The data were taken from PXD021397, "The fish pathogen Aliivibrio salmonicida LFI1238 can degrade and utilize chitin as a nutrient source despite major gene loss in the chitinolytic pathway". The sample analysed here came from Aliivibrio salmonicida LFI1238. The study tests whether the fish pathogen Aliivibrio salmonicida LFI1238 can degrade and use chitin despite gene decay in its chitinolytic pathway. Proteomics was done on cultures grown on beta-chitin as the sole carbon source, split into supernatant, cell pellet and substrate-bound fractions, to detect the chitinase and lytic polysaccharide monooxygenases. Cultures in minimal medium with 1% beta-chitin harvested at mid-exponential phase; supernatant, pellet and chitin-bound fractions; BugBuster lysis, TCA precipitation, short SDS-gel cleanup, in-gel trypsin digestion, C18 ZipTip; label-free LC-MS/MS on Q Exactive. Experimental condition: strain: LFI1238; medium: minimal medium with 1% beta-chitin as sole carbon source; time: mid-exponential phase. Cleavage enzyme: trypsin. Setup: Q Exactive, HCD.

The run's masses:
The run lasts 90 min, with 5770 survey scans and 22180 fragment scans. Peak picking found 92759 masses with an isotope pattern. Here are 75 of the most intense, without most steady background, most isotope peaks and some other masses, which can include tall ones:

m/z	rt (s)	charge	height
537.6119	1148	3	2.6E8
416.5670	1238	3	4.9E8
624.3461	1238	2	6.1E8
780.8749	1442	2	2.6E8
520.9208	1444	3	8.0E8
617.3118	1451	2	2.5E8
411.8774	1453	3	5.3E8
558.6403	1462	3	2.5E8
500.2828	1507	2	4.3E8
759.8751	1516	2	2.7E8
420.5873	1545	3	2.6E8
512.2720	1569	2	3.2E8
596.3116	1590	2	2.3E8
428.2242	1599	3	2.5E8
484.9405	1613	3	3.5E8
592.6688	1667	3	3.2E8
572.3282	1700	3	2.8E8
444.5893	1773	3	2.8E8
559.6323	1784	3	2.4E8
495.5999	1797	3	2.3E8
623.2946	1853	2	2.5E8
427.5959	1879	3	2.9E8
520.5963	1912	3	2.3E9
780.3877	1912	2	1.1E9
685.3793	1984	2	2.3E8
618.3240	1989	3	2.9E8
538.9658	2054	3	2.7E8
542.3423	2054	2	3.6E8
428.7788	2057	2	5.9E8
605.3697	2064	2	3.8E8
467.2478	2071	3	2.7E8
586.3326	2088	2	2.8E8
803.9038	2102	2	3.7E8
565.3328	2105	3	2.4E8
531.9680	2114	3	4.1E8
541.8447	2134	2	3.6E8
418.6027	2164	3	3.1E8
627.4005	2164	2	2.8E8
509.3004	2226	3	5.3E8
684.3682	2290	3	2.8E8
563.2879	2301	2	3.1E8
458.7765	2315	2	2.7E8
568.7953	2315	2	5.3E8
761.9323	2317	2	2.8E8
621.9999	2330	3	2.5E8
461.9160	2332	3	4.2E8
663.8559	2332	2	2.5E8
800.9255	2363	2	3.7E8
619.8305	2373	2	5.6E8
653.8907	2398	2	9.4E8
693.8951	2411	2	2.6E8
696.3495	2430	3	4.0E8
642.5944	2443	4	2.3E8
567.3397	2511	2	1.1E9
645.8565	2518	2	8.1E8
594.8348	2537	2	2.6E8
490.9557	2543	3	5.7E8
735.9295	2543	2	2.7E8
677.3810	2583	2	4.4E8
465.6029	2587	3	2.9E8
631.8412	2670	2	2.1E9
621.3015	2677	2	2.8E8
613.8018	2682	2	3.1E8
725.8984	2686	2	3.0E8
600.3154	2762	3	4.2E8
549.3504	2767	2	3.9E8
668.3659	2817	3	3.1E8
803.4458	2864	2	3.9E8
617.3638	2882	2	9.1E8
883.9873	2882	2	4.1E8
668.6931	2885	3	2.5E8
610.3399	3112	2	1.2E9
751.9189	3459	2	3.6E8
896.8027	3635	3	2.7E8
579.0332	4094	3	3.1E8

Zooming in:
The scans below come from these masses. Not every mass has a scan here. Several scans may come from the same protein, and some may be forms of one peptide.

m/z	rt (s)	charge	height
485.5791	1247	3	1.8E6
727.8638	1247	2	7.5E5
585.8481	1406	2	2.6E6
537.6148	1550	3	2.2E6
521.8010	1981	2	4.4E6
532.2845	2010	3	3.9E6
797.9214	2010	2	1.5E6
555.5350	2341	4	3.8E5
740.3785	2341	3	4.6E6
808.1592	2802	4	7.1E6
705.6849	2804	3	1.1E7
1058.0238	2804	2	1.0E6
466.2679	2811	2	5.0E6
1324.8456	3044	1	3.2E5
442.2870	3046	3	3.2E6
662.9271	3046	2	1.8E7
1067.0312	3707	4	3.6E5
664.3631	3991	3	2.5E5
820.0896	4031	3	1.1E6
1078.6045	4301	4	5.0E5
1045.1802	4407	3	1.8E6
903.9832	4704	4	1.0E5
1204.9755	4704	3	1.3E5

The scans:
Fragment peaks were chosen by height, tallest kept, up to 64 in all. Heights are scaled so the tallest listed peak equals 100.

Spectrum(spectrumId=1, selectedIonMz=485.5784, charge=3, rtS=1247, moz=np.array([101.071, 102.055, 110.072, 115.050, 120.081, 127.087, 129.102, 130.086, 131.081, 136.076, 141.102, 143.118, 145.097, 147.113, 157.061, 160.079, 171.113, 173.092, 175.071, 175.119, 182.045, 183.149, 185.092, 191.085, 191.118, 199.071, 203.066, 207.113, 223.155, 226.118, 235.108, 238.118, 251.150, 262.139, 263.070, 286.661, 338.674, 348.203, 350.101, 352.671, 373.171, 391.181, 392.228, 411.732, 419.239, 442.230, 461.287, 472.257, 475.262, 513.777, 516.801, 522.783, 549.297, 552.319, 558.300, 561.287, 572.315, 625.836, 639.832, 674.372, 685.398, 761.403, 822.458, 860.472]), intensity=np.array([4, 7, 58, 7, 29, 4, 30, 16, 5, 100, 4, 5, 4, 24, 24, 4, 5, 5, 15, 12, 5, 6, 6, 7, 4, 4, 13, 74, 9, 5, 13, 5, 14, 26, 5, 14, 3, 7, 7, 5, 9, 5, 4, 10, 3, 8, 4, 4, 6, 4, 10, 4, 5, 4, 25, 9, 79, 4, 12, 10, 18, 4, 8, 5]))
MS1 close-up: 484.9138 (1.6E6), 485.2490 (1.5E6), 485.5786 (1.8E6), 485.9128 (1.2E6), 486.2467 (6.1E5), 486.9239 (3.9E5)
First choice: SDM[+15.9949]APLHLPTQAR at M+2 (prob. 0.90)
From: Bifunctional protein HldE (hldE, B6ELZ7)
Matched peaks:
immonium Q	101.071
immonium H	110.072
a2	175.071
y1	175.119
b2	203.066
y5²⁺	286.661
int. PLH	348.203
b3	350.101
y7²⁺	411.732
int. APLH	419.239
int. PLHL	461.287
y4	475.262
y9²⁺	516.801
y10²⁺	552.319
y5	572.315
y11²⁺	625.836
y6	685.398
y7	822.458

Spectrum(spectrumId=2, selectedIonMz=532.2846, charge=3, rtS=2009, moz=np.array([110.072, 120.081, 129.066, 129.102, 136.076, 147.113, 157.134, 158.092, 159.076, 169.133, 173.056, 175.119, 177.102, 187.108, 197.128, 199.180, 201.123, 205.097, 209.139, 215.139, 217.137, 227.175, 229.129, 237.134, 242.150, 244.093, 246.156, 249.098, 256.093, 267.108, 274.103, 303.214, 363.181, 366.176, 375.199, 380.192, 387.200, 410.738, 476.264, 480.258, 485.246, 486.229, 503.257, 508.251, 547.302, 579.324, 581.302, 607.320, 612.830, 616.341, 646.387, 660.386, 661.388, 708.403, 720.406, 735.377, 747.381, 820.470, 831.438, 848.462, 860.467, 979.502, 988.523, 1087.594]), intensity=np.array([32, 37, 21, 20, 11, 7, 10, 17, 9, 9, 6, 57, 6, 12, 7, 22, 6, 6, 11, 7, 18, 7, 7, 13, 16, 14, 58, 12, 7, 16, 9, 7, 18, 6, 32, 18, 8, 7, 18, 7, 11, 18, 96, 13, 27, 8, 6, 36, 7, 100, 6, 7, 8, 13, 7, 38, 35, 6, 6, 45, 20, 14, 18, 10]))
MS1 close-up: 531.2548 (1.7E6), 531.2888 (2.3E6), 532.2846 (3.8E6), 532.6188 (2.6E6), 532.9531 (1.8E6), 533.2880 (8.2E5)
First choice: GALEHVQLMIQEAR (prob. 0.99)
From: Bifunctional protein HldE (hldE, B6ELZ7)
Matched peaks:
immonium H	110.072
b2	129.066
y1-NH3	158.092
y1	175.119
int. HV-CO	209.139
y2-NH3	229.129
int. HV	237.134
b3	242.150
y2	246.156
int. EH-H2O	249.098
int. EH	267.108
int. EHV	366.176
y3	375.199
int. LEH	380.192
a5	480.258
y4-H2O	485.246
y4-NH3	486.229
y4	503.257
b5	508.251
a6	579.324
b6	607.320
y10²⁺	612.830
y5	616.341
b7	735.377
y6	747.381
a8	820.470
b8-NH3	831.438
b8	848.462
y7	860.467
b9	979.502
y8	988.523
y9	1087.594
Likely also present: ASDVDAENELALGMR/3 at m/z 530.92, with b2 159.076, b3 274.103, y3 363.181, y4 476.264, y5 547.302, y6 660.386

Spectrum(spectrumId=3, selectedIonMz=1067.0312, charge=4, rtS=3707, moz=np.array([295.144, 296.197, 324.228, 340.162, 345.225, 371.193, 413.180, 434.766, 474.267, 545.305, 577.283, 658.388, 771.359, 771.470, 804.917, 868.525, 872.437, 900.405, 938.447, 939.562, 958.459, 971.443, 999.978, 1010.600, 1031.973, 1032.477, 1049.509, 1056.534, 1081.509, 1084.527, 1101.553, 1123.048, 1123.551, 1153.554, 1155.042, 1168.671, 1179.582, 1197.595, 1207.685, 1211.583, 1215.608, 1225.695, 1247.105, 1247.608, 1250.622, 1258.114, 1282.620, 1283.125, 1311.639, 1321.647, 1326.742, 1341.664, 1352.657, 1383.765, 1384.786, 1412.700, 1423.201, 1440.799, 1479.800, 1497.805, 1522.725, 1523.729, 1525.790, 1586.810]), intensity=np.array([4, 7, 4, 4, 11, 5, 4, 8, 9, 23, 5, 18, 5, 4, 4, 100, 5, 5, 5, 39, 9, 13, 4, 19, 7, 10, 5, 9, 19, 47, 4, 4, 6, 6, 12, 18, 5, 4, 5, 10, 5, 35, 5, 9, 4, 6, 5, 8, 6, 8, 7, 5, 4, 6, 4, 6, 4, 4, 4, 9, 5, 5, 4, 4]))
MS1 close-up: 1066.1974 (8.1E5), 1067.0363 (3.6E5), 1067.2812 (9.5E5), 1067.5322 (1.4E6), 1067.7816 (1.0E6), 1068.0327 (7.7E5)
First choice: not identified

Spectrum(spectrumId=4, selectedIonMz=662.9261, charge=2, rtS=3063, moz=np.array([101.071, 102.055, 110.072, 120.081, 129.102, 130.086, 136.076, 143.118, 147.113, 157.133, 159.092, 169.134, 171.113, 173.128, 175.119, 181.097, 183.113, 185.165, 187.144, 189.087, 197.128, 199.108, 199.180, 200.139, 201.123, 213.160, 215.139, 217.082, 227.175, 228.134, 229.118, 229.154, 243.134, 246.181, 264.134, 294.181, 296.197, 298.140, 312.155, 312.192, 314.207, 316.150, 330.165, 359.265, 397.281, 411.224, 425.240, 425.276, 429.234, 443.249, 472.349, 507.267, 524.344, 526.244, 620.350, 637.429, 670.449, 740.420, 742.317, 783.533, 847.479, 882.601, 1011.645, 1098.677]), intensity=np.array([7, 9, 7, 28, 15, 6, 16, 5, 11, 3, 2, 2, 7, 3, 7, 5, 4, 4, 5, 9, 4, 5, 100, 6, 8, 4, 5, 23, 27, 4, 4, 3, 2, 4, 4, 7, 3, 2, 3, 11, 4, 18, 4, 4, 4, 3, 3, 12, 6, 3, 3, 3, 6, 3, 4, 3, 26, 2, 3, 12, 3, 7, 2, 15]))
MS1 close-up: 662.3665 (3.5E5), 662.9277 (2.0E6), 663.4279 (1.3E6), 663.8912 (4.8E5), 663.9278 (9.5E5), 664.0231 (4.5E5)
First choice: LISEVLPTLLVK (prob. 0.99)
From: Bifunctional protein HldE (hldE, B6ELZ7)
Matched peaks:
immonium E	102.055
y1-H2O	129.102
y1-NH3	130.086
y1	147.113
int. PT-CO	171.113
int. IS-CO	173.128
int. PT-H2O	181.097
int. IS-H2O	183.113
int. VL-CO	185.165
int. TL-CO	187.144
int. SE-CO	189.087
int. TL-H2O	197.128
int. PT	199.108
a2	199.180
int. IS	201.123
int. VL	213.160
int. TL	215.139
int. SE	217.082
b2	227.175
int. EV	229.118
y2-NH3	229.154
y2	246.181
int. LPT-H2O	294.181
b3-H2O	296.197
int. SEV-H2O	298.140
int. ISE-H2O	312.155
int. LPT	312.192
b3	314.207
int. SEV	316.150
int. ISE	330.165
y3	359.265
b4-H2O	425.240
int. LPTL	425.276
int. ISEV	429.234
b4	443.249
y4	472.349
int. PTLLV	524.344
y6	670.449
y7	783.533
y8	882.601
y9	1011.645
y10	1098.677

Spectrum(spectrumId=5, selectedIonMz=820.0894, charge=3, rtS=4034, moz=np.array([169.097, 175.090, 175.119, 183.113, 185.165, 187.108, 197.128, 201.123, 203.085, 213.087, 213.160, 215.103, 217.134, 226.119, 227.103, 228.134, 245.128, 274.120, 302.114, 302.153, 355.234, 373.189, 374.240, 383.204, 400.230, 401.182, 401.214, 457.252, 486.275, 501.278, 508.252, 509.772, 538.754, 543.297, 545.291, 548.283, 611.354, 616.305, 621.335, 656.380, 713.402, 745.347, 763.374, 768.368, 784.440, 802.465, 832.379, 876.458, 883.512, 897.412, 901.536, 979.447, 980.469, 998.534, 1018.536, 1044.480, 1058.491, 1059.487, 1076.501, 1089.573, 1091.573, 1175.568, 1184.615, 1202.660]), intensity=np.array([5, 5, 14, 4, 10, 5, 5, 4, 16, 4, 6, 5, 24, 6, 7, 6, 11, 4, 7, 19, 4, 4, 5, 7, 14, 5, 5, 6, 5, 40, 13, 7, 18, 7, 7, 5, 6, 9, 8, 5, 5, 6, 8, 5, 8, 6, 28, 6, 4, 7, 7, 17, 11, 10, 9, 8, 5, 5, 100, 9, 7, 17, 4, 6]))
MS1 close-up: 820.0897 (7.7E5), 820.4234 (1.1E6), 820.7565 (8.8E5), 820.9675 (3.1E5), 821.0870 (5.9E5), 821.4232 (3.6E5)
First choice: MAVLAGLGAVDWVVPFSEDTPQR (prob. 0.99)
From: Bifunctional protein HldE (hldE, B6ELZ7)
Matched peaks:
a2	175.090
y1	175.119
int. VL-CO	185.165
int. VD-CO	187.108
int. VP	197.128
b2	203.085
int. VL	213.160
int. VD	215.103
int. PF-CO	217.134
int. PQ	226.119
int. GLG	228.134
int. PF	245.128
int. DW-CO	274.120
int. DW	302.114
b3	302.153
int. AVLA	355.234
y3-NH3	383.204
y3	400.230
int. VDW	401.182
b5	486.275
y4	501.278
y9²⁺	538.754
b6	543.297
y5	616.305
b7	656.380
b8	713.402
y6	745.347
b9	784.440
y7	832.379
b10	883.512
y8	979.447
b11	998.534
y9-H2O	1058.491
y9-H2O M+1	1059.487
y9	1076.501
y10	1175.568
b12	1184.615

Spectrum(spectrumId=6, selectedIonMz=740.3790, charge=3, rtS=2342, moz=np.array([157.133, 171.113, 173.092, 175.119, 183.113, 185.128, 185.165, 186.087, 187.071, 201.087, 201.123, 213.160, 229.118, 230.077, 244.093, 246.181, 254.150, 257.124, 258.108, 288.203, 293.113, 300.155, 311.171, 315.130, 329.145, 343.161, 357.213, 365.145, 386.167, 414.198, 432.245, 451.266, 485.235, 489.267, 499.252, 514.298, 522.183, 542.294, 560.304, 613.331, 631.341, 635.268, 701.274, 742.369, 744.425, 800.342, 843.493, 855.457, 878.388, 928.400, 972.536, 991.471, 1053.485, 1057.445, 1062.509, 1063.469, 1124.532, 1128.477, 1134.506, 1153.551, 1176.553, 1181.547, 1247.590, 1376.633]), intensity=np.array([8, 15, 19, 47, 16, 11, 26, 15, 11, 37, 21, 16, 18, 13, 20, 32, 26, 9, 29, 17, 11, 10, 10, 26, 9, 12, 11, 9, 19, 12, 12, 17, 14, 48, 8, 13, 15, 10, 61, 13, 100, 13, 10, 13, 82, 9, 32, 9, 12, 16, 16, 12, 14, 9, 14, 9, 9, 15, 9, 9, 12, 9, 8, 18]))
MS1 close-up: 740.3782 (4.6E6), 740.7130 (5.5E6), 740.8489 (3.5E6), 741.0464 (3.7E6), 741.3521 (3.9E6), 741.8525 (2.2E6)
First choice: GGDYEIKDIAGGAEVIAAGGEVK (prob. 0.99)
From: Bifunctional protein HldE (hldE, B6ELZ7)
Matched peaks:
int. IA-CO	157.133
int. AE-CO	173.092
int. IA	185.128
int. VI-CO	185.165
int. AGG	186.087
int. GE	187.071
int. AE	201.087
int. DI-CO	201.123
int. VI	213.160
int. DI	229.118
b3	230.077
int. GGE	244.093
y2	246.181
int. AGGA	257.124
int. GAE	258.108
int. YE	293.113
int. DIA	300.155
int. GGAE	315.130
int. GGEV	343.161
y3-H2O	357.213
y4	432.245
y5	489.267
b5	522.183
y6-H2O	542.294
y6	560.304
y7-H2O	613.331
y7	631.341
b6	635.268
y8	744.425
y9	843.493
b8	878.388
y10	972.536
b9	991.471
b10	1062.509
b12	1176.553
b13	1247.590
b14	1376.633

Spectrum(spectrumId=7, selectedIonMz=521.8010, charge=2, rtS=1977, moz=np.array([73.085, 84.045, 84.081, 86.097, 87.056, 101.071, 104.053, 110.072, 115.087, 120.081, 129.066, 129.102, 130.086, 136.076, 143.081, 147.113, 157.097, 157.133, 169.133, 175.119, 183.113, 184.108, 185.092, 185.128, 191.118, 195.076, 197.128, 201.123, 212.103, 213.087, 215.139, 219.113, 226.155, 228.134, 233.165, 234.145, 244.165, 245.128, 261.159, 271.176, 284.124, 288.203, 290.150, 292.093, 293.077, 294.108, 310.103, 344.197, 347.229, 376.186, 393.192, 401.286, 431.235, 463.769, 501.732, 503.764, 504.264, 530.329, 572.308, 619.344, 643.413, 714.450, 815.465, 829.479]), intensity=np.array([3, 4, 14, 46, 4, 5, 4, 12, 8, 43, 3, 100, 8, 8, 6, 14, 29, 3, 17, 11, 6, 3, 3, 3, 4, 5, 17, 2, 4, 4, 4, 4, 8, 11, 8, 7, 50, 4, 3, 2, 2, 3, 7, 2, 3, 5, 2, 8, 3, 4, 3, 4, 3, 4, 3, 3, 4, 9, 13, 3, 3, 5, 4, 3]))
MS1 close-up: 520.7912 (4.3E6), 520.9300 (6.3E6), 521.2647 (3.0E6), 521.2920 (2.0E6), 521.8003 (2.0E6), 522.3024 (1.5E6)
First choice: AGVPVFIDPK (prob. 0.99)
From: Bifunctional protein HldE (hldE, B6ELZ7)
Matched peaks:
immonium K-NH3	84.081
immonium L/I	86.097
a2	101.071
immonium F	120.081
b2	129.066
y1-H2O	129.102
y1-NH3	130.086
y1	147.113
y2-H2O	226.155
b3	228.134
y2	244.165
int. PVF	344.197
int. FID	376.186
int. PVFID	572.308
y5	619.344
y7	815.465

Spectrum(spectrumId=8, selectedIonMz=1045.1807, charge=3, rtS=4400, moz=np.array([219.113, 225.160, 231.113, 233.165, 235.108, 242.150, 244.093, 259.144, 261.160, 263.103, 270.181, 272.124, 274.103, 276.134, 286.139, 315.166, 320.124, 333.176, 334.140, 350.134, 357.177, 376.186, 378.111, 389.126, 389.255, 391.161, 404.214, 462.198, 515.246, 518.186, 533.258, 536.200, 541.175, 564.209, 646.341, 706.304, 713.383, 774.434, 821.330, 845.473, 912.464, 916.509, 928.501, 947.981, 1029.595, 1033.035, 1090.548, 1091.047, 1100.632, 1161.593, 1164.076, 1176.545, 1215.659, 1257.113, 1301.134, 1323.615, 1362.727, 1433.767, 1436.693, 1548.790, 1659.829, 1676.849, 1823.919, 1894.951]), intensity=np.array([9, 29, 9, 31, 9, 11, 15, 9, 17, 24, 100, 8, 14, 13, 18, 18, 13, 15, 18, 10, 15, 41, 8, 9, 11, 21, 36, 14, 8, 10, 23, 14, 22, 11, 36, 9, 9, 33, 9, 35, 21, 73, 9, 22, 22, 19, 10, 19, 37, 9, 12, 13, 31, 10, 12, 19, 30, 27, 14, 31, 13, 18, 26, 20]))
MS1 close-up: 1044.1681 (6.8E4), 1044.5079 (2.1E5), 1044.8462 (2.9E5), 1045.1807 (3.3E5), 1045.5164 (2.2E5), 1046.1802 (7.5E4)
First choice: no reliable match
Some peaks fit a peptide that may have been co-isolated: GVLFDSGEFDGLAFQDAFDAIAAKLEAEGK/3 at m/z 1044.51, with b3 270.181, y3 333.176, y4 404.214, y5 533.258, y6 646.341, y7 774.434, y8 845.473, y9 916.509, y10 1029.595, y11 1100.632, y12 1215.659, y13 1362.727, y14 1433.767, y15 1548.790, y16 1676.849, y17 1823.919, y18 1894.951

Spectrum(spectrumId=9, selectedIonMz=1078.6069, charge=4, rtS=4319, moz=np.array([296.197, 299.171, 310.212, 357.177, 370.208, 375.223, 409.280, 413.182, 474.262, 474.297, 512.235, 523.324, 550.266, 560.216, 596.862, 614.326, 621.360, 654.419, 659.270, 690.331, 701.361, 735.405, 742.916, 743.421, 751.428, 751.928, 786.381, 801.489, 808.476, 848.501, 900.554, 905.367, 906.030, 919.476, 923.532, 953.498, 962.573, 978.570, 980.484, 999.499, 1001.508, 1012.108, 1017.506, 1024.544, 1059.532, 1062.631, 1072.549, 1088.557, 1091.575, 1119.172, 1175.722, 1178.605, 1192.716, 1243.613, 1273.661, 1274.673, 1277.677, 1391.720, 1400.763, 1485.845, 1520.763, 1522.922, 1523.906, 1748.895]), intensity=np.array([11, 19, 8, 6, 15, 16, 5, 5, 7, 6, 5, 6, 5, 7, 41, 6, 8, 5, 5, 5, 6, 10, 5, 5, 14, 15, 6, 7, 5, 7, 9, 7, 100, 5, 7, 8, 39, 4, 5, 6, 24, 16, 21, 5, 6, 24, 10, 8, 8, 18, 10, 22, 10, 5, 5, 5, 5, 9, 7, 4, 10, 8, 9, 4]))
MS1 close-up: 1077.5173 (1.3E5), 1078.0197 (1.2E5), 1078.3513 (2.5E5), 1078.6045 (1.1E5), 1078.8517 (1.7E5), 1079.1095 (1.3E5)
First choice: no reliable match

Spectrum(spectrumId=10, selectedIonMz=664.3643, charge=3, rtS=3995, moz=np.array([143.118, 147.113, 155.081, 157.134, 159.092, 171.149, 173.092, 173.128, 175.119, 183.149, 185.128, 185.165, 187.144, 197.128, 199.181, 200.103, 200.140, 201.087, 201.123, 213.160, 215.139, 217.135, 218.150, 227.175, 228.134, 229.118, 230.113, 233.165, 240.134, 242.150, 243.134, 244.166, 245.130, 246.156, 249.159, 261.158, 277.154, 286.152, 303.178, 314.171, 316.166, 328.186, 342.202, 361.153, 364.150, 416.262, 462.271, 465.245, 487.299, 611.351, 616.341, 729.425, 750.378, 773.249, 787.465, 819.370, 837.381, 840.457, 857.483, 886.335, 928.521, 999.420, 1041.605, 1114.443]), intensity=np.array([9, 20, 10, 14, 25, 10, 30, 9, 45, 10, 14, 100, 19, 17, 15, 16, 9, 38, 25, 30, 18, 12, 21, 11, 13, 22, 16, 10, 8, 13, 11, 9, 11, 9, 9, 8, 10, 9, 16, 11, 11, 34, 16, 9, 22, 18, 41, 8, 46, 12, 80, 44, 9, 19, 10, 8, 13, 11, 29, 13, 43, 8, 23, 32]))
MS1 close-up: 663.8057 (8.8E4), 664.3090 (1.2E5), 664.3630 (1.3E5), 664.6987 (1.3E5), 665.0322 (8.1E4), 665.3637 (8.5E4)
First choice: AEYLTQMLLAQIEAIQR (prob. 0.90)
From: Primosomal replication protein N (VSAL_I1127, B6EJ81)
Matched peaks:
a2	173.092
y1	175.119
b2	201.087
y2-NH3	286.152
y2	303.178
int. IEA	314.171
int. TQM	361.153
b3	364.150
y3	416.262
y4	487.299
y5	616.341
y6	729.425
b7-H2O	819.370
b7	837.381
y7-NH3	840.457
y7	857.483
y8	928.521
y9	1041.605

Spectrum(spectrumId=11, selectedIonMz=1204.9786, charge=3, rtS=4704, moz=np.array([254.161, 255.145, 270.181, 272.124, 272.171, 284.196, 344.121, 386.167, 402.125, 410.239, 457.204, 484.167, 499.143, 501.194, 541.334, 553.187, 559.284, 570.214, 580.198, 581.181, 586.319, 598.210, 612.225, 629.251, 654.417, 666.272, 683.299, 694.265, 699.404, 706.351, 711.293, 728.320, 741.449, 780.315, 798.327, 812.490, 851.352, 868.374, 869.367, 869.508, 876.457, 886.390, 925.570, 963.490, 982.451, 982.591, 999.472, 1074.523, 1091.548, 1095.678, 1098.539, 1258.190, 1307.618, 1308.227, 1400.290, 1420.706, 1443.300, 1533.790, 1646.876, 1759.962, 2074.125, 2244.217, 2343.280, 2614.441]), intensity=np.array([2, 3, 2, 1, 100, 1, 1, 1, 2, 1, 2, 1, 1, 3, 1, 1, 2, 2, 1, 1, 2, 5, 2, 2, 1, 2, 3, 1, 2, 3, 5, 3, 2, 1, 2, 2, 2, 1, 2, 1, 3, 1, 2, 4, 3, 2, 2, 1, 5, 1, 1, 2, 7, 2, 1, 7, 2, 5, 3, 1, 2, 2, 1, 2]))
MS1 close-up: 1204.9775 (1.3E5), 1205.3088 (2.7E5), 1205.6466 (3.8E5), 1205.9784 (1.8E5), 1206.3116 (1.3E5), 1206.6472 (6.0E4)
First choice: VGDNDNLSALVGILASADKLLLLTDQSGLFTADPR (prob. 0.99)
From: Glutamate 5-kinase (proB, B6EIF1)
Matched peaks:
y2-H2O	254.161
y2-NH3	255.145
int. LVG	270.181
b3	272.124
y2	272.171
int. ALV	284.196
int. NDN	344.121
b4	386.167
int. GDND	402.125
int. NDNL	457.204
b5-NH3	484.167
b5	501.194
y5	559.284
b6-NH3	598.210
y6	706.351
b7-NH3	711.293
b7	728.320
b8-NH3	798.327
b9-H2O	868.374
b9-NH3	869.367
y8	876.457
b9	886.390
y9	963.490
b10-NH3	982.451
b10	999.472
y10-NH3	1074.523
y10	1091.548
b11	1098.539
y24²⁺	1258.190
y12	1307.618
y13	1420.706
y28²⁺	1443.300
y14	1533.790
y15	1646.876
y16	1759.962
y19	2074.125
y25	2614.441

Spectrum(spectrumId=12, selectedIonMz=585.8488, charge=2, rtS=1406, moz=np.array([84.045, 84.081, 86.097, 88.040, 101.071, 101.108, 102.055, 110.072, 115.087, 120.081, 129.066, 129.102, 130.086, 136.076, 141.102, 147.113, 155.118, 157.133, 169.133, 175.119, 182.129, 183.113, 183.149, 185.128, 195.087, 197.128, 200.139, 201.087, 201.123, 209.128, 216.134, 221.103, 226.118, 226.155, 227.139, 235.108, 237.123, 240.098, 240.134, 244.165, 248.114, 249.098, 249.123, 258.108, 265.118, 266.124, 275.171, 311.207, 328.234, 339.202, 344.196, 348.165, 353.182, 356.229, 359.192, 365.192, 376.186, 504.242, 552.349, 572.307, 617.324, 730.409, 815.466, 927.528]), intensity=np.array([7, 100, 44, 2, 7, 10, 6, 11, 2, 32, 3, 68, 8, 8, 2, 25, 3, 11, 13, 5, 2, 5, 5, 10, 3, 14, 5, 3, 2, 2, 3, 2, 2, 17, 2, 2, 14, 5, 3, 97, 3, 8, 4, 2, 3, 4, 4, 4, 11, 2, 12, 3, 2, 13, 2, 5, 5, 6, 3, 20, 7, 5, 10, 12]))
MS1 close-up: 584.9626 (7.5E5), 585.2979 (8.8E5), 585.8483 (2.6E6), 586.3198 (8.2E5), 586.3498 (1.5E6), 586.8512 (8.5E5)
Relative to scan 7, this peptide measures about 128.10 Da heavier. The peaks in common include scan 7's y1, y2 and y7. Moved by the same mass: scan 7's b3 to 356.229 (b4 here).
First choice: KAGVPVFIDPK (prob. 0.99)
From: Bifunctional protein HldE (hldE, B6ELZ7)
Matched peaks:
immonium K-NH3	84.081
immonium L/I	86.097
immonium D	88.040
a1	101.108
immonium F	120.081
y1-H2O	129.102
y1-NH3	130.086
y1	147.113
b2-H2O	182.129
b2-NH3	183.113
b2	200.139
y2-H2O	226.155
y2-NH3	227.139
b3-NH3	240.134
y2	244.165
a4	328.234
b4-NH3	339.202
int. PVF	344.196
b4	356.229
y3	359.192
int. FID	376.186
b6	552.349
int. PVFID	572.307
y7	815.466
b9	927.528

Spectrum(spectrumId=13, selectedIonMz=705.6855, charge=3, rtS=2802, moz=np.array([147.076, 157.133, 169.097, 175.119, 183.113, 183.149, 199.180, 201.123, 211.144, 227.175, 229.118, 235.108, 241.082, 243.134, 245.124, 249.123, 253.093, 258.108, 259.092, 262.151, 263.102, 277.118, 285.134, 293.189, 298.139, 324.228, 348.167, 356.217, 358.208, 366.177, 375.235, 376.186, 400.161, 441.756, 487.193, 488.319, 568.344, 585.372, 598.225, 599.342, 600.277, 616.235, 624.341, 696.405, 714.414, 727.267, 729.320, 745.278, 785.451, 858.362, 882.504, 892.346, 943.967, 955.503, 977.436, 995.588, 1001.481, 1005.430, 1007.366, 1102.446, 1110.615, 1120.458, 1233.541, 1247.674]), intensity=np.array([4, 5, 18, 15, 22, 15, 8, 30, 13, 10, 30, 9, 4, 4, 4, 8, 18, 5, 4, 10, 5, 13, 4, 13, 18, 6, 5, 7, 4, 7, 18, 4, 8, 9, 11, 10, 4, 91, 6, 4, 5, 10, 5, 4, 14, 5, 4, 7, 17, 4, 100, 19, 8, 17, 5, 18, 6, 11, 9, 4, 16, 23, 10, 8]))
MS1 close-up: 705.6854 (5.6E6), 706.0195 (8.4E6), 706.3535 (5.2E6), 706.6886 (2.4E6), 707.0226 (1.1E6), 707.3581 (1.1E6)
First choice: LDFEESFHDIPAEPIISR (prob. 0.99)
From: Bifunctional protein HldE (hldE, B6ELZ7)
Matched peaks:
int. PA	169.097
y1	175.119
int. IP-CO	183.149
int. II-CO	199.180
a2	201.123
int. IP	211.144
int. II	227.175
b2	229.118
int. SF	235.108
int. EE-H2O	241.082
y2-NH3	245.124
int. FE-CO	249.123
int. HD	253.093
int. EE	259.092
y2	262.151
int. DF	263.102
int. FE	277.118
int. FH	285.134
y5²⁺	293.189
int. PAE	298.139
int. PII	324.228
y3-NH3	358.208
int. HDI	366.177
y3	375.235
b3	376.186
int. FHD	400.161
y8²⁺	441.756
int. SFHD	487.193
y4	488.319
y5-NH3	568.344
y5	585.372
y11²⁺	624.341
y6-H2O	696.405
y6	714.414
y7	785.451
y8	882.504
y16²⁺	943.967
a8	977.436
y9	995.588
y17²⁺	1001.481
b8	1005.430
b9-H2O	1102.446
y10	1110.615
b9	1120.458
b10	1233.541
y11	1247.674

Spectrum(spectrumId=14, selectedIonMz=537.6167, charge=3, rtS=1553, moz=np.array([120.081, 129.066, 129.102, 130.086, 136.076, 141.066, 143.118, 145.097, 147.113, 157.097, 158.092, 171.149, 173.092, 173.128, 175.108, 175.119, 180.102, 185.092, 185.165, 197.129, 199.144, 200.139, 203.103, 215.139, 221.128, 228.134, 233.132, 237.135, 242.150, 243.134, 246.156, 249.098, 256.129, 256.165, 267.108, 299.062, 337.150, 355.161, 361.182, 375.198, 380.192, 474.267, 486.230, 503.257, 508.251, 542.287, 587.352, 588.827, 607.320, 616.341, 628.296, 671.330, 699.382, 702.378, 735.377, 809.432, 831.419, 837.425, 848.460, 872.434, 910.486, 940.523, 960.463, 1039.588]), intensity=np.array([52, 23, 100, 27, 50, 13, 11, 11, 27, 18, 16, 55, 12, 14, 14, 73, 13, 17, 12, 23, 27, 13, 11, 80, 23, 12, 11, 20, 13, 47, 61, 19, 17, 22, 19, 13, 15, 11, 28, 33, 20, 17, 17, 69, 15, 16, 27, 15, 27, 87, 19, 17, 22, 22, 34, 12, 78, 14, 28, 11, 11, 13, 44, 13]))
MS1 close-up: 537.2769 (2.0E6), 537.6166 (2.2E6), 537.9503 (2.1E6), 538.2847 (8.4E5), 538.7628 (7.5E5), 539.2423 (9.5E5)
Against scan 2, this peptide measures about 16.00 Da heavier. The peaks in common include scan 2's b6, b7, b8, y1, y2, y3, y4 and y5.
First choice: GALEHVQLM[+15.9949]IQEAR (prob. 0.99)
From: Bifunctional protein HldE (hldE, B6ELZ7)
Matched peaks:
b2	129.066
y1-NH3	158.092
y1	175.119
b3	242.150
y2	246.156
y3	375.198
int. LEH	380.192
y4-NH3	486.230
y4	503.257
b5	508.251
b6	607.320
y5	616.341
y6-CH4SO	699.382
b7	735.377
b8	848.460
y8-CH4SO	940.523
y9-CH4SO	1039.588

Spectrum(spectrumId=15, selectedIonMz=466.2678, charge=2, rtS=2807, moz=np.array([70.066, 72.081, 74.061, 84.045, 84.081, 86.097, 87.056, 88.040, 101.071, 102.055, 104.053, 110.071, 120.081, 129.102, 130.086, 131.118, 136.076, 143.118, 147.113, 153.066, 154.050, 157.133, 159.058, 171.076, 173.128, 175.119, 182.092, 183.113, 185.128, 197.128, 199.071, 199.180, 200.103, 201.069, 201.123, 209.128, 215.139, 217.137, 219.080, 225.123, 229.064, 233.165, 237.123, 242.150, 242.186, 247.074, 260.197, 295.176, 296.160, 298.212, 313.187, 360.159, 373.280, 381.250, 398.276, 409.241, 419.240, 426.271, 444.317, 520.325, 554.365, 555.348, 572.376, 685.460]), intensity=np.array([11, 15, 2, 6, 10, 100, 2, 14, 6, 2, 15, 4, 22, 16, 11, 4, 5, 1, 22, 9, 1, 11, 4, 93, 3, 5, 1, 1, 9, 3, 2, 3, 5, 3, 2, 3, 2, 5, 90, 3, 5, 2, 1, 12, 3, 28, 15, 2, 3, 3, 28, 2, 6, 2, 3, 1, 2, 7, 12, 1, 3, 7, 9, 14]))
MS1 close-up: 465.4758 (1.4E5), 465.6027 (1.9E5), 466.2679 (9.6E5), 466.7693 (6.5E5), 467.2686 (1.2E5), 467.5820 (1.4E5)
First choice: DMLQALLK (prob. 0.99)
From: Glutamate 5-kinase (proB, B6EIF1)
Matched peaks:
immonium Q-NH3	84.045
immonium K-NH3	84.081
immonium L/I	86.097
a1	88.040
immonium Q	101.071
immonium M	104.053
y1-H2O	129.102
y1-NH3	130.086
y1	147.113
int. AL-CO	157.133
int. AL	185.128
int. QA	200.103
a2	219.080
b2-H2O	229.064
int. LQ	242.150
y2-H2O	242.186
b2	247.074
y2	260.197
int. ALL	298.212
int. LQA	313.187
b3	360.159
y3	373.280
int. LQAL	426.271
y4	444.317
y5-NH3	555.348
y5	572.376
y6	685.460

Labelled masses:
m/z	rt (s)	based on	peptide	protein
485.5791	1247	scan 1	SDM[+15.9949]APLHLPTQAR at M+2	hldE
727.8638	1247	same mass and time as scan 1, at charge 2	SDM[+15.9949]APLHLPTQAR at M+2	hldE
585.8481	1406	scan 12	KAGVPVFIDPK	hldE
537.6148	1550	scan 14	GALEHVQLM[+15.9949]IQEAR	hldE
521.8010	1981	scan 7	AGVPVFIDPK	hldE
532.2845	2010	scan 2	GALEHVQLMIQEAR	hldE
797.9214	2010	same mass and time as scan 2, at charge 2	GALEHVQLMIQEAR	hldE
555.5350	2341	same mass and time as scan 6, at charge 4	GGDYEIKDIAGGAEVIAAGGEVK	hldE
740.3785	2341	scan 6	GGDYEIKDIAGGAEVIAAGGEVK	hldE
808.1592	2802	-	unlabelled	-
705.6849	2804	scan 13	LDFEESFHDIPAEPIISR	hldE
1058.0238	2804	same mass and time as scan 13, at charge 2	LDFEESFHDIPAEPIISR	hldE
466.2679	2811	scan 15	DMLQALLK	proB
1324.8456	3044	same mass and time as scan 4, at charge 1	LISEVLPTLLVK	hldE
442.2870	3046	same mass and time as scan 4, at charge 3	LISEVLPTLLVK	hldE
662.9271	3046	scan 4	LISEVLPTLLVK	hldE
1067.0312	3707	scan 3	unlabelled	-
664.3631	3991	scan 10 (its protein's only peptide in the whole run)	AEYLTQMLLAQIEAIQR	Primosomal replication protein N (B6EJ81) (rests on one peptide)
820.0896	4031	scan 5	MAVLAGLGAVDWVVPFSEDTPQR	hldE
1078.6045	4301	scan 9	unlabelled	-
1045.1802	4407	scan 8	unlabelled	-
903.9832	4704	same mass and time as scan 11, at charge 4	VGDNDNLSALVGILASADKLLLLTDQSGLFTADPR	proB
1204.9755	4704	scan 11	VGDNDNLSALVGILASADKLLLLTDQSGLFTADPR	proB

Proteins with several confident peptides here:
- Scans 1, 2, 4, 5, 6, 7, 12, 13 and 14: 8 peptides of Bifunctional protein HldE (hldE, B6ELZ7). These scans cover residues 119-136, 155-179, 242-254 and 397-454 of its 476 residues.
- Scans 11 and 15: 2 peptides of Glutamate 5-kinase (proB, B6EIF1). These scans cover residues 120-127 and 147-181 of its 369 residues.